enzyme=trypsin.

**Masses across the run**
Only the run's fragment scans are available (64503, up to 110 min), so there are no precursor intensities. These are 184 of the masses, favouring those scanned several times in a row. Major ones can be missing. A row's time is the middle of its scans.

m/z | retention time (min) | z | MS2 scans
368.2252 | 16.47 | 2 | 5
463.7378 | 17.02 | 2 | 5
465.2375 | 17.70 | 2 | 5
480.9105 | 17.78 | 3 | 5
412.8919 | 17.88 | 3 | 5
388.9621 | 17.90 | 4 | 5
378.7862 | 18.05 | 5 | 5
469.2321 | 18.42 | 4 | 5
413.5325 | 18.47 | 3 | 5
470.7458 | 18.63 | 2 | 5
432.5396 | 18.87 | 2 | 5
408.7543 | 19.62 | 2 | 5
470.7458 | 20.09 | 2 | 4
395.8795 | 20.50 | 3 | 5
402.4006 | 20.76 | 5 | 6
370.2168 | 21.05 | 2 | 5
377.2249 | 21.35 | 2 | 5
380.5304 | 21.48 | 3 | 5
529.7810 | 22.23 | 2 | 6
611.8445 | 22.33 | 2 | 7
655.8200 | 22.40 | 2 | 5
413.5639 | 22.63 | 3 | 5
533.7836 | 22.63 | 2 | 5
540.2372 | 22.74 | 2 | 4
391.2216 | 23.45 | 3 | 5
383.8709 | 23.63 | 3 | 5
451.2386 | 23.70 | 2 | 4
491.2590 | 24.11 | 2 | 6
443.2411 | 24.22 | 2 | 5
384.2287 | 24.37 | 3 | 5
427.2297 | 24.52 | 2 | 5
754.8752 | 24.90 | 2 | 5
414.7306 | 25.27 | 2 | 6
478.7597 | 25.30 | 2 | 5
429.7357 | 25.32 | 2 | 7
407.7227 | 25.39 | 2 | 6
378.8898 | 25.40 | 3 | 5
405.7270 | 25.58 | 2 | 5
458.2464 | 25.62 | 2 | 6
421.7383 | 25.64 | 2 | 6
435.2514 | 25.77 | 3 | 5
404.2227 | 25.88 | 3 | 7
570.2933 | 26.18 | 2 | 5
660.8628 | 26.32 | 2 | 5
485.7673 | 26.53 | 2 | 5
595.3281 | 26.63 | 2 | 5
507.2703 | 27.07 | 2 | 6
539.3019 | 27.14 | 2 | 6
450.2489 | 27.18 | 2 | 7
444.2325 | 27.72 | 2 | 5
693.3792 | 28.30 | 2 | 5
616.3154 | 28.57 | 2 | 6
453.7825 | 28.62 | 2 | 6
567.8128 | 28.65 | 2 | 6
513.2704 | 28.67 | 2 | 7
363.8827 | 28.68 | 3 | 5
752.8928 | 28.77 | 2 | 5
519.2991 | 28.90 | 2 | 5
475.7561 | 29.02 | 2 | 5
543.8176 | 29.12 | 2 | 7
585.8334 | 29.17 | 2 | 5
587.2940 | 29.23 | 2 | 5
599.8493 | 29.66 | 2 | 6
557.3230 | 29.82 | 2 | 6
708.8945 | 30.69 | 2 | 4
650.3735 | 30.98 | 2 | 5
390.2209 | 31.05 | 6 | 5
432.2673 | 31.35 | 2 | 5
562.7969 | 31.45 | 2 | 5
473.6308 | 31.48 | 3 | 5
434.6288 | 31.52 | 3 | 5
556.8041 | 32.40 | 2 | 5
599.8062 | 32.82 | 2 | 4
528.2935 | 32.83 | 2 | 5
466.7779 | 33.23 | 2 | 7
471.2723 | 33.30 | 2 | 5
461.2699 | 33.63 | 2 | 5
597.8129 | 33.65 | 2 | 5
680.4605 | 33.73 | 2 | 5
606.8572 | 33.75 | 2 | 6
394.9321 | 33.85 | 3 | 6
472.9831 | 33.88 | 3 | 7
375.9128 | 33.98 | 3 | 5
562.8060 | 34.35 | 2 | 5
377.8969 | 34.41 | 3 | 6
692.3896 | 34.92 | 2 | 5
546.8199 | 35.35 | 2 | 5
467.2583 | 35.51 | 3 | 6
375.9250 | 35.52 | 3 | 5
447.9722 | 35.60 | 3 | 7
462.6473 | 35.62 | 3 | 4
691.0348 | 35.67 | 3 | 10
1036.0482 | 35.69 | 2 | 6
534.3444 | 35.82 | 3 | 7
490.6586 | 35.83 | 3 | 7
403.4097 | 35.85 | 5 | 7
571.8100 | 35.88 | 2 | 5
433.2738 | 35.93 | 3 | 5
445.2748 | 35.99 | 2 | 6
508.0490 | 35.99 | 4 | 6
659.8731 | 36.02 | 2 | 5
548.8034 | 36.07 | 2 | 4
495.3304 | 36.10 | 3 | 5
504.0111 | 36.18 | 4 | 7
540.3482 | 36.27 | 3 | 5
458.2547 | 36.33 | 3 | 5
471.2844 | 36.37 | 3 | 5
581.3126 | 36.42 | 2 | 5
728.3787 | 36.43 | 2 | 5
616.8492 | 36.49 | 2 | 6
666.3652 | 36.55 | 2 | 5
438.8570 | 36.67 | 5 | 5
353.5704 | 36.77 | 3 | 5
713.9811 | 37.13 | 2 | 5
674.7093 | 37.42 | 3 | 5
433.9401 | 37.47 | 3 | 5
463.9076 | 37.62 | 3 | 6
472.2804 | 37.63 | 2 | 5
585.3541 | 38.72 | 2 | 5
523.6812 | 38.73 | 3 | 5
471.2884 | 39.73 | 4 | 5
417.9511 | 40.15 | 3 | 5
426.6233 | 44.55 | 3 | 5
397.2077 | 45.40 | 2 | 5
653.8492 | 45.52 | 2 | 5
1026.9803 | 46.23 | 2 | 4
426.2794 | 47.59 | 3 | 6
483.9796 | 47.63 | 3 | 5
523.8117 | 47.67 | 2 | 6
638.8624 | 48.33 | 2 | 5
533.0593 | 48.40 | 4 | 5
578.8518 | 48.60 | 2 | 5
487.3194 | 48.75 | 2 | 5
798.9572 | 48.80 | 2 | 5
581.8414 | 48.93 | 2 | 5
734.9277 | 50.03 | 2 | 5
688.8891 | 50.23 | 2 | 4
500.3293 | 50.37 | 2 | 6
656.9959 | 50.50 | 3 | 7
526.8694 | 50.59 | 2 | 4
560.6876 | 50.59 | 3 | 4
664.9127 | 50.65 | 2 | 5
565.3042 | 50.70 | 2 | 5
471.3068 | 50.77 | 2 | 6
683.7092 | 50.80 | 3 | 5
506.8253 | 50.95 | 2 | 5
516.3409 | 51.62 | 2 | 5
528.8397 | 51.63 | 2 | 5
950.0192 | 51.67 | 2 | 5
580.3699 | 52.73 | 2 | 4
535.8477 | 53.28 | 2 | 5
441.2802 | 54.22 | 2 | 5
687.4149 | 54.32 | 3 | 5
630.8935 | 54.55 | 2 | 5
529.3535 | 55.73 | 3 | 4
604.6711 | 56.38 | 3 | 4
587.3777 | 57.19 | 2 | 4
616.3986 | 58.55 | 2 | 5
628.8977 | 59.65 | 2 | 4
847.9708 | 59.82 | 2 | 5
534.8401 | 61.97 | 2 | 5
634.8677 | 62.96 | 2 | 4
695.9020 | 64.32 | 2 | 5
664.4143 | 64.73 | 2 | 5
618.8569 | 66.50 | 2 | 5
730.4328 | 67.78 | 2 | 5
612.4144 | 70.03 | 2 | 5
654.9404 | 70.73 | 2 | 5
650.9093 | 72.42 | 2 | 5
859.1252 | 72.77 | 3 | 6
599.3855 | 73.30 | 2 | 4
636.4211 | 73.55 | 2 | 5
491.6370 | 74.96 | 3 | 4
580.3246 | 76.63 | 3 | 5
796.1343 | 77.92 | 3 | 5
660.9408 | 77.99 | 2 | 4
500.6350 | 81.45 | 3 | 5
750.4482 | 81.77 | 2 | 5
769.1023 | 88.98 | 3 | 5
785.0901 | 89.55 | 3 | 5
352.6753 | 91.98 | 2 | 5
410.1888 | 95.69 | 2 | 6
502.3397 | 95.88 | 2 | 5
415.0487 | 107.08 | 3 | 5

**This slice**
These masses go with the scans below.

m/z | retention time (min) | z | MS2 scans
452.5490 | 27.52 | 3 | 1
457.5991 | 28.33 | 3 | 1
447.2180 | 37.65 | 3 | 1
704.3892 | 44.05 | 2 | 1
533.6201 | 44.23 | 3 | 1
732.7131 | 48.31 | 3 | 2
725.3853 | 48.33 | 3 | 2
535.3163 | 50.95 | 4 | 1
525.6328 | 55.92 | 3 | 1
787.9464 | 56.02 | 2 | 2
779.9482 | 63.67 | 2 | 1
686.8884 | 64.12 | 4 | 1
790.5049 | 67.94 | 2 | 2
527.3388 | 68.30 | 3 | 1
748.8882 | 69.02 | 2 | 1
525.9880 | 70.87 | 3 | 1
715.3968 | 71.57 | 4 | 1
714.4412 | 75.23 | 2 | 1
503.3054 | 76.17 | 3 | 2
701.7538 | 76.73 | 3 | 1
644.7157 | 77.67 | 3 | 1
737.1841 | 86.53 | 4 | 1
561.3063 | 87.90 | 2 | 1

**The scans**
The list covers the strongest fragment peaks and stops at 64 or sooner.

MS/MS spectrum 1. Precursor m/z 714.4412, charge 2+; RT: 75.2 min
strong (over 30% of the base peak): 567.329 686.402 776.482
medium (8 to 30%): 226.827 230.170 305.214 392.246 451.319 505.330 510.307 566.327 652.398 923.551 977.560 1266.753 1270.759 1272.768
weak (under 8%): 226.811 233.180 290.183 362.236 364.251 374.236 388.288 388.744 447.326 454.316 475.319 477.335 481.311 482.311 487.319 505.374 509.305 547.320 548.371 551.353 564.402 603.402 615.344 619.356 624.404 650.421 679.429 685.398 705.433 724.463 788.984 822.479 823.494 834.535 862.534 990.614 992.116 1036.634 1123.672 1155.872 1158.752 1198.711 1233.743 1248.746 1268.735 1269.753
Peptide call: [TMTpro]-SIFPIDK[TMTpro] - 0.99
Peak annotations: [(305.214, "tag ion"), (364.251, "a1"), (388.744, "y4++"), (392.246, "b1"), (451.319, "y1"), (477.335, "a2"), (487.319, "b2-H2O"), (505.330, "b2"), (510.307, "y6-NH3++"), (624.404, "a3"), (652.398, "b3"), (679.429, "y3"), (705.433, "precursor-H2O++"), (776.482, "y4"), (834.535, "a5"), (862.534, "b5"), (923.551, "y5"), (977.560, "b6"), (1036.634, "y6")]

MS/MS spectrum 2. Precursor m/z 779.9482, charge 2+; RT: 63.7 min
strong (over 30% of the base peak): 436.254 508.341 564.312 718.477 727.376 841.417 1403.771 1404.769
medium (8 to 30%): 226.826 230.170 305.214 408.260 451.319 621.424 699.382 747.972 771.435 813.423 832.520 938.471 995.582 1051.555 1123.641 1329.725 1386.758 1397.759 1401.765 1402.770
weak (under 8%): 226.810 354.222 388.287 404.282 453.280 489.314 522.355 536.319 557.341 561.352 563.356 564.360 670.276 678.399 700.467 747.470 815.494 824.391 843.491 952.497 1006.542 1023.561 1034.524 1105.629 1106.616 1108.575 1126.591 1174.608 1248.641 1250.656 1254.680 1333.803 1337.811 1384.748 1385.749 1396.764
Peptide call: [TMTpro]-MQYNPLGK[TMTpro] - 0.99
Peak annotations: [(305.214, "tag ion"), (408.260, "a1"), (436.254, "b1"), (451.319, "y1"), (508.341, "y2"), (536.319, "a2"), (564.312, "b2"), (621.424, "y3"), (699.382, "a3"), (700.467, "y4-H2O"), (718.477, "y4"), (727.376, "b3"), (771.435, "precursor-NH3++"), (813.423, "a4"), (815.494, "y5-NH3"), (824.391, "b4-NH3"), (832.520, "y5"), (841.417, "b4"), (938.471, "b5"), (995.582, "y6"), (1023.561, "a6"), (1034.524, "b6-NH3"), (1051.555, "b6"), (1106.616, "y7-NH3"), (1108.575, "b7"), (1123.641, "y7")]

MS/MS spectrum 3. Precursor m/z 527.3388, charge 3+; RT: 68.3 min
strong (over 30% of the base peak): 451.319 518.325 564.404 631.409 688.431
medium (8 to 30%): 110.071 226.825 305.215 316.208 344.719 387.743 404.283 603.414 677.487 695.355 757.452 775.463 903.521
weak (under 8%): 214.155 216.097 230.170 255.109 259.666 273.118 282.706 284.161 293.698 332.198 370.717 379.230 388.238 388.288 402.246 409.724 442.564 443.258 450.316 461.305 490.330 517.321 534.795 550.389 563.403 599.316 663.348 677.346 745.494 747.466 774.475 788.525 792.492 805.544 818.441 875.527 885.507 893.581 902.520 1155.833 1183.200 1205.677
Peptide call: [TMTpro]-VNIGSQIIK[TMTpro] - 0.99
Peak annotations: [(216.097, "int(SQ)"), (255.109, "int(GSQ-H2O)"), (273.118, "int(GSQ)"), (282.706, "y2++"), (305.215, "tag ion"), (404.283, "b1"), (451.319, "y1"), (490.330, "a2"), (518.325, "b2"), (564.404, "y2"), (603.414, "a3"), (631.409, "b3"), (677.487, "y3"), (688.431, "b4"), (747.466, "a5"), (757.452, "b5-H2O"), (775.463, "b5"), (788.525, "y4-NH3"), (805.544, "y4"), (875.527, "a6"), (885.507, "b6-H2O"), (903.521, "b6")]

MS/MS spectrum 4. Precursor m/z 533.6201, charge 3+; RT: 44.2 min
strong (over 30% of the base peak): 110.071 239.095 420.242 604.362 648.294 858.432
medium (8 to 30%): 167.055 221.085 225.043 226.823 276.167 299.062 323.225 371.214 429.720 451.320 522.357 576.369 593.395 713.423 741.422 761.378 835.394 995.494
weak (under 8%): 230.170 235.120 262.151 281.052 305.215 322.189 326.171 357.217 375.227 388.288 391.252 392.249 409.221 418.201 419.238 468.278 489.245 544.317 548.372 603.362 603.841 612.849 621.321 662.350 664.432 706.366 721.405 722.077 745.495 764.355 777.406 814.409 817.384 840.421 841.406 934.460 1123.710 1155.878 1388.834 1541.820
Peptide call: [TMTpro]-DIAHPLNQ[Deamidated]ETR - 0.55; alternatively [TMTpro]-DIAHPLN[Deamidated]QETR - 0.40
Localization is not certain.
Peak annotations (top candidate): [(110.071, "immonium H"), (235.120, "int(HP)"), (276.167, "y2"), (305.215, "tag ion"), (322.189, "int(IAH)"), (371.214, "b4++"), (392.249, "a1"), (419.238, "int(IAHP)"), (420.242, "b1"), (429.720, "y7++"), (489.245, "y8-H2O++"), (576.369, "a3"), (604.362, "b3"), (648.294, "y5"), (662.350, "b9++"), (713.423, "a4"), (741.422, "b4"), (761.378, "y6"), (840.421, "y7-H2O"), (841.406, "y7-NH3"), (858.432, "y7"), (995.494, "y8")]

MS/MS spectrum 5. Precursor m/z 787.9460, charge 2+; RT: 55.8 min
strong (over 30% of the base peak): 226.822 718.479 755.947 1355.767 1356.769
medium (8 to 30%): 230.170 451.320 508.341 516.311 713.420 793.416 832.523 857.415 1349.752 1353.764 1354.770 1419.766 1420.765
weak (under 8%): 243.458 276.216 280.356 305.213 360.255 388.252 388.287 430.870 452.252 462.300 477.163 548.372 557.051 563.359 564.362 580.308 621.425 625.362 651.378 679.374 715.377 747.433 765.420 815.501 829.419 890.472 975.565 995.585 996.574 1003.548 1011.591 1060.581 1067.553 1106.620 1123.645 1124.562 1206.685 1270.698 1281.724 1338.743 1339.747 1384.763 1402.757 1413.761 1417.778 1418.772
Against scan 2, the neutral mass is about 16.00 Da heavier. The peaks in common include that scan's y1, y2, y3, y4, y5, y6 and y7. Moved by the same mass: scan 2's b1 to 452.252, b2 to 580.308, b4 to 857.415, b6 to 1067.553.
Peptide call: [TMTpro]-M[Oxidation]QYNPLGK[TMTpro] - 0.99
Peak annotations: [(305.213, "tag ion"), (451.320, "y1"), (452.252, "b1"), (508.341, "y2"), (516.311, "b2-CH4SO"), (580.308, "b2"), (621.425, "y3"), (679.374, "b3-CH4SO"), (715.377, "a3"), (718.479, "y4"), (755.947, "precursor-CH4SO++"), (793.416, "b4-CH4SO"), (815.501, "y5-NH3"), (829.419, "a4"), (832.523, "y5"), (857.415, "b4"), (890.472, "b5-CH4SO"), (995.585, "y6"), (1003.548, "b6-CH4SO"), (1060.581, "b7-CH4SO"), (1067.553, "b6"), (1106.620, "y7-NH3"), (1123.645, "y7")]

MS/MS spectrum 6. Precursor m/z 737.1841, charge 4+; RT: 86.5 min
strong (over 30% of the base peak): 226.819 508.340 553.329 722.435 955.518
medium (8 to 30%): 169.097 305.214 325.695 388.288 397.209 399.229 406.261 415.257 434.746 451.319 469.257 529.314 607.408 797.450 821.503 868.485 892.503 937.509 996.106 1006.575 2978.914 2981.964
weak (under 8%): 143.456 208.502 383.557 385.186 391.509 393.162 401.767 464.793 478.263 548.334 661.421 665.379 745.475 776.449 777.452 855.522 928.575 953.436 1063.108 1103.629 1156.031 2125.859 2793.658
Peptide call: [TMTpro]-TFPFASPALDK[TMTpro]VEIVN[Deamidated]VGK[TMTpro] - 0.85; alternatively [TMTpro]-TFPFASPALDK[TMTpro]VELVN[Deamidated]VGK[TMTpro] - 0.10
The I/L forms fit the peaks equally well.
Peak annotations (top candidate): [(169.097, "int(PA)"), (305.214, "tag ion"), (397.209, "int(PALD)"), (406.261, "b1"), (451.319, "y1"), (508.340, "y2"), (548.334, "int(DK[TMTpro])"), (553.329, "b2"), (607.408, "y3"), (661.421, "int(LDK[TMTpro])"), (722.435, "y4"), (776.449, "int(DK[TMTpro]VE)"), (797.450, "b4"), (821.503, "y5"), (855.522, "y10++"), (868.485, "b5"), (928.575, "int(PALDK[TMTpro]V)"), (937.509, "b6-H2O"), (955.518, "b6"), (996.106, "y13++"), (1006.575, "b13++"), (1063.108, "b14++"), (1103.629, "b15-H2O++")]

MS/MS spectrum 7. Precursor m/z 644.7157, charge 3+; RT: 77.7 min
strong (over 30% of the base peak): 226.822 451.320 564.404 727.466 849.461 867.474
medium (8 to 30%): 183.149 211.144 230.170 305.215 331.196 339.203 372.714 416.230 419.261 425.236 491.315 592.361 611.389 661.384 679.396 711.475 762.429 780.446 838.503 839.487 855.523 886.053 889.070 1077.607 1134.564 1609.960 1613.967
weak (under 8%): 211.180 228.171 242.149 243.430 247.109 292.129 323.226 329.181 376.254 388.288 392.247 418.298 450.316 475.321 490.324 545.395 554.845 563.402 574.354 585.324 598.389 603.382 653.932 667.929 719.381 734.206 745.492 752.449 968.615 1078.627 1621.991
Peptide call: [TMTpro]-SVTSTSPLQYLK[TMTpro] - 0.99
Peak annotations: [(183.149, "int(PL-CO)"), (211.144, "int(PL)"), (242.149, "int(LQ)"), (292.129, "int(QY)"), (305.215, "tag ion"), (339.203, "int(PLQ)"), (392.247, "b1"), (451.320, "y1"), (491.315, "b2"), (564.404, "y2"), (574.354, "b3-H2O"), (592.361, "b3"), (661.384, "b4-H2O"), (679.396, "b4"), (727.466, "y3"), (752.449, "a5"), (762.429, "b5-H2O"), (780.446, "b5"), (838.503, "y4-NH3"), (849.461, "b6-H2O"), (855.523, "y4"), (867.474, "b6"), (968.615, "y5"), (1077.607, "b8")]

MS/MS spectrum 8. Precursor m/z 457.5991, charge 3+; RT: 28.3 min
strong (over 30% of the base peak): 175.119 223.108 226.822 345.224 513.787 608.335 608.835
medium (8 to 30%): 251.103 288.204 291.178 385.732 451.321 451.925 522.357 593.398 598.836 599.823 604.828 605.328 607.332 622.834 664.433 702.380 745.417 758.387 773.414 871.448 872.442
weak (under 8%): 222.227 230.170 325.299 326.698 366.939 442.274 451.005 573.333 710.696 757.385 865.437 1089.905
Peptide call: [TMTpro]-HRAEIDVAR - 0.99
Peak annotations: [(175.119, "y1"), (291.178, "b2-NH3++"), (326.698, "b3-NH3++"), (345.224, "y3"), (442.274, "b1"), (451.925, "precursor-NH3+++"), (513.787, "b6++"), (573.333, "y5"), (598.836, "b8++"), (702.380, "y6"), (773.414, "y7")]

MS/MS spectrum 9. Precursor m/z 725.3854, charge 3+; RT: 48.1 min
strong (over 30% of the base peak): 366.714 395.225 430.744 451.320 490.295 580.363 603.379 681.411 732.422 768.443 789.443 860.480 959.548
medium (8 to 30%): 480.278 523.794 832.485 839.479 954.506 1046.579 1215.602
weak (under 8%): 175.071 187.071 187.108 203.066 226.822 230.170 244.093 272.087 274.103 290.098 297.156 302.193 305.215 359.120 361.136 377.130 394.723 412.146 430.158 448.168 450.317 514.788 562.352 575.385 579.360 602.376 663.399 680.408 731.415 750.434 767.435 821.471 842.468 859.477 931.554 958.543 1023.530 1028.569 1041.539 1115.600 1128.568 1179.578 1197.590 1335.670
Peptide call: [TMTpro]-GQIEGAVSSSDASTEK[TMTpro] - 0.99
Peak annotations: [(175.071, "int(SS)"), (187.071, "int(EG)"), (187.108, "int(VS)"), (203.066, "int(SD)"), (272.087, "int(SSD-H2O)"), (274.103, "int(SDA)"), (290.098, "int(SSD)"), (305.215, "tag ion"), (361.136, "int(SSDA)"), (377.130, "int(SSSD)"), (451.320, "y1"), (490.295, "b2"), (562.352, "y2-H2O"), (575.385, "a3"), (580.363, "y2"), (603.379, "b3"), (663.399, "y3-H2O"), (681.411, "y3"), (732.422, "b4"), (750.434, "y4-H2O"), (768.443, "y4"), (789.443, "b5"), (821.471, "y5-H2O"), (832.485, "a6"), (839.479, "y5"), (842.468, "b6-H2O"), (860.480, "b6"), (931.554, "a7"), (954.506, "y6"), (959.548, "b7"), (1023.530, "y7-H2O"), (1028.569, "b8-H2O"), (1041.539, "y7"), (1046.579, "b8"), (1115.600, "b9-H2O"), (1128.568, "y8"), (1197.590, "y9-H2O"), (1215.602, "y9"), (1335.670, "b11")]

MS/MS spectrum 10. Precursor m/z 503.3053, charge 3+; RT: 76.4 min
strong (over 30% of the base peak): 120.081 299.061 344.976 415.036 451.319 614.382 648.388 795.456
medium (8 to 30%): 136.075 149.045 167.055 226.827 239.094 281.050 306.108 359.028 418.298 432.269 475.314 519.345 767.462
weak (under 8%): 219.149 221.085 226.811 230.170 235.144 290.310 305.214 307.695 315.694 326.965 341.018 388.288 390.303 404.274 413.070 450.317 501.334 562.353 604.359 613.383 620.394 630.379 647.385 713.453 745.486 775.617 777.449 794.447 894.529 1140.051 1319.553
Peptide call: [TMTpro]-LTEFVYK[TMTpro] - 0.99
Peak annotations: [(120.081, "immonium F"), (136.075, "immonium Y"), (305.214, "tag ion"), (307.695, "y2++"), (390.303, "a1"), (418.298, "b1"), (451.319, "y1"), (501.334, "b2-H2O"), (519.345, "b2"), (614.382, "y2"), (620.394, "a3"), (630.379, "b3-H2O"), (648.388, "b3"), (713.453, "y3"), (767.462, "a4"), (777.449, "b4-H2O"), (795.456, "b4"), (894.529, "b5")]

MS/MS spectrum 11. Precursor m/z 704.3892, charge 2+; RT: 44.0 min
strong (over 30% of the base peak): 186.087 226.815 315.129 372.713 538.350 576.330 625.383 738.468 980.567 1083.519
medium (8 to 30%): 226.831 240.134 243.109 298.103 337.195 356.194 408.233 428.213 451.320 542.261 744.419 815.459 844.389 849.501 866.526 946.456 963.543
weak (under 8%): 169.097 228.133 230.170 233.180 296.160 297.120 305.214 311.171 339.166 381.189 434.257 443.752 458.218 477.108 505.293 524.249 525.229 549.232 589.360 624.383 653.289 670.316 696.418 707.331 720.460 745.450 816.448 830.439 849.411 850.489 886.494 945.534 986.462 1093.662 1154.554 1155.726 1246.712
Peptide call: NAEINQLSSK[TMTpro] - 0.99
Peak annotations: [(186.087, "b2"), (228.133, "int(IN)"), (243.109, "int(NQ)"), (297.120, "b3-H2O"), (298.103, "b3-NH3"), (305.214, "tag ion"), (315.129, "b3"), (356.194, "int(INQ)"), (428.213, "b4"), (451.320, "y1"), (524.249, "b5-H2O"), (525.229, "b5-NH3"), (538.350, "y2"), (542.261, "b5"), (625.383, "y3"), (653.289, "b6-NH3"), (670.316, "b6"), (720.460, "y4-H2O"), (738.468, "y4"), (849.501, "y5-NH3"), (866.526, "y5"), (963.543, "y6-NH3"), (980.567, "y6"), (1093.662, "y7")]

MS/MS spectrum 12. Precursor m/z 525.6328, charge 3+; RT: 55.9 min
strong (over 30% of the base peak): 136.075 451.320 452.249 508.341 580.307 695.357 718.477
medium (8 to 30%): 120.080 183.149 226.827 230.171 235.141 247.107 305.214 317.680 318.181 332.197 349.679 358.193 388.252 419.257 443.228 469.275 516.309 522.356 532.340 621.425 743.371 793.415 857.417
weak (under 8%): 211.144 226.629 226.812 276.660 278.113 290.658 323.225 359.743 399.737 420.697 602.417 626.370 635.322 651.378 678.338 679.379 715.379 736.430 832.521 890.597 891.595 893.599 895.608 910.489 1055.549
The same neutral mass as scan 5, at another charge and at about the same time. Shared peaks include that scan's b1, b2, b4, y1, y2, y3, y4 and y5.
Peptide call: [TMTpro]-M[Oxidation]QYNPLGK[TMTpro] - 0.99
Peak annotations: [(136.075, "immonium Y"), (183.149, "int(PL-CO)"), (211.144, "int(PL)"), (278.113, "int(YN)"), (305.214, "tag ion"), (359.743, "y4++"), (451.320, "y1"), (452.249, "b1"), (508.341, "y2"), (516.309, "b2-CH4SO"), (580.307, "b2"), (621.425, "y3"), (715.379, "a3"), (718.477, "y4"), (743.371, "b3"), (793.415, "b4-CH4SO"), (832.521, "y5"), (857.417, "b4")]

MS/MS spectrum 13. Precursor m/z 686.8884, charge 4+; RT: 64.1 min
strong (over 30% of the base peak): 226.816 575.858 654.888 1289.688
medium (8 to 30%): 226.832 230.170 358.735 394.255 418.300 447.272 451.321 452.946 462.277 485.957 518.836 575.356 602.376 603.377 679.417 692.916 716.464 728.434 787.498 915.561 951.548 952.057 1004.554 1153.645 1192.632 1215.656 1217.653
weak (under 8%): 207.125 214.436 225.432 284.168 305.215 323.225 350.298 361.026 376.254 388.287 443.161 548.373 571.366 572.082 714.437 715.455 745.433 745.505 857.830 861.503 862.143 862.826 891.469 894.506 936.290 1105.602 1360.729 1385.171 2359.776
Peptide call: [TMTpro]-ALDK[TMTpro]NPHAPSTTSALWIASR - 0.90
Peak annotations: [(305.215, "tag ion"), (376.254, "b1"), (462.277, "b7+++"), (485.957, "b8+++"), (518.836, "b4++"), (575.858, "b5++"), (692.916, "b7++"), (728.434, "b8++"), (745.433, "y6"), (1004.554, "y9"), (1105.602, "y10"), (1192.632, "y11"), (1289.688, "y12"), (1360.729, "y13")]

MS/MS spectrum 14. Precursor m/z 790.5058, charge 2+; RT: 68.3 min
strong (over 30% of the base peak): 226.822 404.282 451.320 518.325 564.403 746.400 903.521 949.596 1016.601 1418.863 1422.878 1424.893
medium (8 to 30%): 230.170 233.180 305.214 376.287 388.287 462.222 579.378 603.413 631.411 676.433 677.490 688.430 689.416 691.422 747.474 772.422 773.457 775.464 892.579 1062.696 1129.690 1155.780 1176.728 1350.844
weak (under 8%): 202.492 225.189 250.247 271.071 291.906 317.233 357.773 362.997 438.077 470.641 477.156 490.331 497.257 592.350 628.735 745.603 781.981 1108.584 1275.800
Same neutral mass as scan 3, in a different charge state and at about the same time. Recurring here: scan 3's b2, b3, b4, b5, b6, y1, y2 and y3.
Peptide call: [TMTpro]-VNIGSQIIK[TMTpro] - 0.99
Peak annotations: [(305.214, "tag ion"), (376.287, "a1"), (404.282, "b1"), (451.320, "y1"), (490.331, "a2"), (518.325, "b2"), (564.403, "y2"), (603.413, "a3"), (631.411, "b3"), (677.490, "y3"), (688.430, "b4"), (775.464, "b5"), (892.579, "y5"), (903.521, "b6"), (949.596, "y6"), (1016.601, "b7"), (1129.690, "b8"), (1176.728, "y8")]

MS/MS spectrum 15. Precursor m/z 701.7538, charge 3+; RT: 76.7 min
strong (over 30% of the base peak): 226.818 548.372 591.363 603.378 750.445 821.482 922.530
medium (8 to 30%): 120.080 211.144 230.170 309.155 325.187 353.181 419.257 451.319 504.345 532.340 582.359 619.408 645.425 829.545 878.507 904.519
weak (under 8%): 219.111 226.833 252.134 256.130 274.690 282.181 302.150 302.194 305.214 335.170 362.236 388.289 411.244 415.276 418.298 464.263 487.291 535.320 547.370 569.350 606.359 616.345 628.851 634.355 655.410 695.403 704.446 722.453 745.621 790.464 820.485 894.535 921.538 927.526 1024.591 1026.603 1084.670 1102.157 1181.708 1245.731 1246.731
Peptide call: [TMTpro]-GGIAFATPPGTPLAPK[TMTpro] - 0.99
Peak annotations: [(120.080, "immonium F"), (211.144, "int(PL)"), (219.111, "int(AF)"), (252.134, "int(PPG)"), (256.130, "int(PGT)"), (274.690, "y2++"), (282.181, "int(PLA)"), (305.214, "tag ion"), (353.181, "int(TPPG)"), (362.236, "b1"), (415.276, "y5++"), (419.257, "b2"), (451.319, "y1"), (504.345, "a3"), (532.340, "b3"), (548.372, "y2"), (582.359, "y9-H2O++"), (591.363, "y9++"), (603.378, "b4"), (619.408, "y3"), (722.453, "a5"), (750.445, "b5"), (821.482, "b6"), (829.545, "y5"), (894.535, "a7"), (904.519, "b7-H2O"), (922.530, "b7"), (1084.670, "y8")]

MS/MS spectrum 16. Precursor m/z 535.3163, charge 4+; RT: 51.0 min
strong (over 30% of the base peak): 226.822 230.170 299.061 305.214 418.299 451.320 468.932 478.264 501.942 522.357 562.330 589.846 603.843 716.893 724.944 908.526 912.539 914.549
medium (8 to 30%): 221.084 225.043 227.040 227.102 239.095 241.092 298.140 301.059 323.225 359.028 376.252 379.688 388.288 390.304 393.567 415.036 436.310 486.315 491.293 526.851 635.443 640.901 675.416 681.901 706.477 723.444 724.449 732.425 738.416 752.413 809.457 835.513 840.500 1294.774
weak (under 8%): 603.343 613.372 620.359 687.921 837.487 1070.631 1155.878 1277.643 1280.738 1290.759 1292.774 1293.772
Peptide call: [TMTpro]-AWLTHRHPEALAK[TMTpro] - 0.99
Peak annotations: [(227.102, "int(PE)"), (298.140, "int(PEA)"), (305.214, "tag ion"), (376.252, "b1"), (451.320, "y1"), (478.264, "b9+++"), (501.942, "b10+++"), (522.357, "y2"), (562.330, "b2"), (603.843, "b7++"), (613.372, "y8++"), (635.443, "y3"), (675.416, "b3"), (681.901, "y9++"), (706.477, "y4"), (716.893, "b9++"), (732.425, "y10++"), (752.413, "b10++"), (835.513, "y5")]

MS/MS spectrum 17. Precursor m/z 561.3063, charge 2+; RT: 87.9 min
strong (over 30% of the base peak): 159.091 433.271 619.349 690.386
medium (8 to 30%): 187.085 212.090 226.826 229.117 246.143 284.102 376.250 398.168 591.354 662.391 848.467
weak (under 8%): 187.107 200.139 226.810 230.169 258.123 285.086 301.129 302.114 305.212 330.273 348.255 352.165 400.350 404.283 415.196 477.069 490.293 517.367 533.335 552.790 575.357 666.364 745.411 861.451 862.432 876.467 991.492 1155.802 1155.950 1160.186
Peptide call: [TMTpro]-AGWAWNL - 0.90
Peak annotations: [(159.091, "immonium W"), (229.117, "y2-NH3"), (246.143, "y2"), (258.123, "int(WA)"), (301.129, "int(WN)"), (305.212, "tag ion"), (348.255, "a1"), (376.250, "b1"), (415.196, "y3-NH3"), (433.271, "b2"), (552.790, "precursor-NH3++"), (591.354, "a3"), (619.349, "b3"), (662.391, "a4"), (690.386, "b4"), (848.467, "a5"), (876.467, "b5")]

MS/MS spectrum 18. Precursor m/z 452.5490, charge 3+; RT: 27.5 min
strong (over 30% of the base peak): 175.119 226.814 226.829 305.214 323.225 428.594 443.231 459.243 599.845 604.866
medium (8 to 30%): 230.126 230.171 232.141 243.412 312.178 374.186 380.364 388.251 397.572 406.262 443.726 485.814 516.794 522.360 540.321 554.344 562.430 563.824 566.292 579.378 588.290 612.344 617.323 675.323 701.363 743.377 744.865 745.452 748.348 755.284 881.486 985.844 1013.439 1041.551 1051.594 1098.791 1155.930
Peptide call: [TMTpro]-M[Oxidation]NDSEFHR - 0.99
Peak annotations: [(175.119, "y1"), (230.126, "y3++"), (305.214, "tag ion"), (312.178, "y2"), (459.243, "y3"), (566.292, "b2"), (588.290, "y4"), (617.323, "b3-CH4SO"), (675.323, "y5")]

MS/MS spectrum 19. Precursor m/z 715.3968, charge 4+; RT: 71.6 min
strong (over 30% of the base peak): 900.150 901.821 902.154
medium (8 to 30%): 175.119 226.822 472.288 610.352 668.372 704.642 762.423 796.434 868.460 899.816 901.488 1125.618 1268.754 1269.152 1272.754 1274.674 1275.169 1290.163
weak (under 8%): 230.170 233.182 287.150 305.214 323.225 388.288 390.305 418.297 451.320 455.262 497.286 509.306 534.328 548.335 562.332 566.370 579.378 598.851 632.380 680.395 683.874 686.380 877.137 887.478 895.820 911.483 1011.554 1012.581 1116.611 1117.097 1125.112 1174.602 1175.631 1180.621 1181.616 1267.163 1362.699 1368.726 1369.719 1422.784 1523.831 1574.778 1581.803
Peptide call: [TMTpro]-GFTPLFRPDTPEEYK[TMTpro]PTVR - 0.99
Peak annotations: [(175.119, "y1"), (305.214, "tag ion"), (455.262, "y4-NH3"), (472.288, "y4"), (509.306, "b2"), (534.328, "y6++"), (562.332, "b7++"), (598.851, "y7++"), (610.352, "b3"), (668.372, "b9++"), (762.423, "y10++"), (796.434, "b15+++"), (868.460, "y12++"), (1116.611, "y16-NH3++"), (1125.112, "y16++"), (1125.618, "y16++ isotope"), (1175.631, "y17++"), (1422.784, "y9"), (1523.831, "y10")]

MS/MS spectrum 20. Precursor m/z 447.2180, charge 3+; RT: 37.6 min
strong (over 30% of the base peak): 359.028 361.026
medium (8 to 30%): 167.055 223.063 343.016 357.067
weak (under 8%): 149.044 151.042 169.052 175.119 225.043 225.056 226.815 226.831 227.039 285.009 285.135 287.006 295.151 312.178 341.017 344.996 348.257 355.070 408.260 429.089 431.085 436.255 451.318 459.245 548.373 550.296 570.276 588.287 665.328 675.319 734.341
Against scan 18, the neutral mass is about 15.99 Da lighter. Shared peaks include scan 18's y1, y2, y3, y4 and y5. Shifted by that mass: that scan's b2 to 550.296.
Peptide call: [TMTpro]-MNDSEFHR - 0.90
Peak annotations: [(175.119, "y1"), (295.151, "y2-NH3"), (312.178, "y2"), (408.260, "a1"), (436.255, "b1"), (459.245, "y3"), (550.296, "b2"), (570.276, "y4-H2O"), (588.287, "y4"), (665.328, "b3"), (675.319, "y5"), (734.341, "b4-H2O")]

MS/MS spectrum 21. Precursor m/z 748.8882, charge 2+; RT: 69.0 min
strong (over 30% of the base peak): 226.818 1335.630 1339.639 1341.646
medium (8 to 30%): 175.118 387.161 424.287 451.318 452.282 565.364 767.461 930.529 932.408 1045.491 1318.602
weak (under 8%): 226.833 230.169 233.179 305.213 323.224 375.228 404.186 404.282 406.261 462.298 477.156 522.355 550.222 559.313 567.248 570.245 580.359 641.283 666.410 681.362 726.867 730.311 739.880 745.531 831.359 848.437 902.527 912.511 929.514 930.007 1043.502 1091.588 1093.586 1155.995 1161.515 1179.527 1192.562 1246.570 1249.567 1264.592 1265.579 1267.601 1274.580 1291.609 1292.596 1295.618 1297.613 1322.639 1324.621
Peptide call: [TMTpro]-FLTTYYGGDR - 0.99
Peak annotations: [(175.118, "y1"), (305.213, "tag ion"), (387.161, "y4-NH3"), (404.186, "y4"), (424.287, "a1"), (452.282, "b1"), (550.222, "y5-NH3"), (565.364, "b2"), (567.248, "y5"), (666.410, "b3"), (730.311, "y6"), (739.880, "precursor-H2O++"), (767.461, "b4"), (831.359, "y7"), (902.527, "a5"), (912.511, "b5-H2O"), (930.529, "b5"), (932.408, "y8"), (1045.491, "y9"), (1093.586, "b6"), (1322.639, "b9")]

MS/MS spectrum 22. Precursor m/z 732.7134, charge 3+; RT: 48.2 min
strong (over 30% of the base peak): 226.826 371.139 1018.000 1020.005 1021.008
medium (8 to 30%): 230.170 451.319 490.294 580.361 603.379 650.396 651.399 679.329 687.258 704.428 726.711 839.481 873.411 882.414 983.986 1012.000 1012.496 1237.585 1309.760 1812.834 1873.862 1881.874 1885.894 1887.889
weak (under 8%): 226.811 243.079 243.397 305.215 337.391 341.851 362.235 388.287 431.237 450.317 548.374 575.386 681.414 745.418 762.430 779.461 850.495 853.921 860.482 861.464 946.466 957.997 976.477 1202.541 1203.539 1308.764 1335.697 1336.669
Peptide call: no peptide assigned

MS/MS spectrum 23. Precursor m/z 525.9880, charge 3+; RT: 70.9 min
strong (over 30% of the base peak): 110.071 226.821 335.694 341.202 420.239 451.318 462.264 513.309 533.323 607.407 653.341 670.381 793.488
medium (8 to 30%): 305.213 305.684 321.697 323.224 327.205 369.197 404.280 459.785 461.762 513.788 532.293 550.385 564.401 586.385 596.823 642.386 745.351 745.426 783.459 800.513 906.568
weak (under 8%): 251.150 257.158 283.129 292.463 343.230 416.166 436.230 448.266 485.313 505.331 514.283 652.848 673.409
Peptide call: [TMTpro]-DIHLWGVK[TMTpro] - 0.99
Peak annotations: [(110.071, "immonium H"), (251.150, "int(IH)"), (305.213, "tag ion"), (335.694, "b3++"), (420.239, "b1"), (451.318, "y1"), (505.331, "a2"), (513.788, "b6++"), (533.323, "b2"), (550.385, "y2"), (607.407, "y3"), (642.386, "a3"), (670.381, "b3"), (783.459, "b4"), (793.488, "y4"), (906.568, "y5")]

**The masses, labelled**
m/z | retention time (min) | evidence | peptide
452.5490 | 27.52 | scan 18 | [TMTpro]-M[Oxidation]NDSEFHR
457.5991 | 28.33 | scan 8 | [TMTpro]-HRAEIDVAR
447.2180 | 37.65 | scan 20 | [TMTpro]-MNDSEFHR
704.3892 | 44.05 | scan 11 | NAEINQLSSK[TMTpro]
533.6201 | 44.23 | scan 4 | [TMTpro]-DIAHPLNQ[Deamidated]ETR (site uncertain)
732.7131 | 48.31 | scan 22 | unassigned
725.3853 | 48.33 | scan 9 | [TMTpro]-GQIEGAVSSSDASTEK[TMTpro]
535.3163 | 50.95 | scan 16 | [TMTpro]-AWLTHRHPEALAK[TMTpro]
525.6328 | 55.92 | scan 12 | [TMTpro]-M[Oxidation]QYNPLGK[TMTpro]
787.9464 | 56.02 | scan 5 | [TMTpro]-M[Oxidation]QYNPLGK[TMTpro]
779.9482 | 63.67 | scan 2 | [TMTpro]-MQYNPLGK[TMTpro]
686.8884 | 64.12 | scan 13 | [TMTpro]-ALDK[TMTpro]NPHAPSTTSALWIASR
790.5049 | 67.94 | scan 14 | [TMTpro]-VNIGSQIIK[TMTpro]
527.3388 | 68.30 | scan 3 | [TMTpro]-VNIGSQIIK[TMTpro]
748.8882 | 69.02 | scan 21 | [TMTpro]-FLTTYYGGDR
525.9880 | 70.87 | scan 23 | [TMTpro]-DIHLWGVK[TMTpro]
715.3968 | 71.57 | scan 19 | [TMTpro]-GFTPLFRPDTPEEYK[TMTpro]PTVR
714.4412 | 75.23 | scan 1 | [TMTpro]-SIFPIDK[TMTpro]
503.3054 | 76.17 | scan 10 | [TMTpro]-LTEFVYK[TMTpro]
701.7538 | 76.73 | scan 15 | [TMTpro]-GGIAFATPPGTPLAPK[TMTpro]
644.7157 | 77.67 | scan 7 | [TMTpro]-SVTSTSPLQYLK[TMTpro]
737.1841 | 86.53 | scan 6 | [TMTpro]-TFPFASPALDK[TMTpro]VEIVN[Deamidated]VGK[TMTpro]
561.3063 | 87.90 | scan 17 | [TMTpro]-AGWAWNL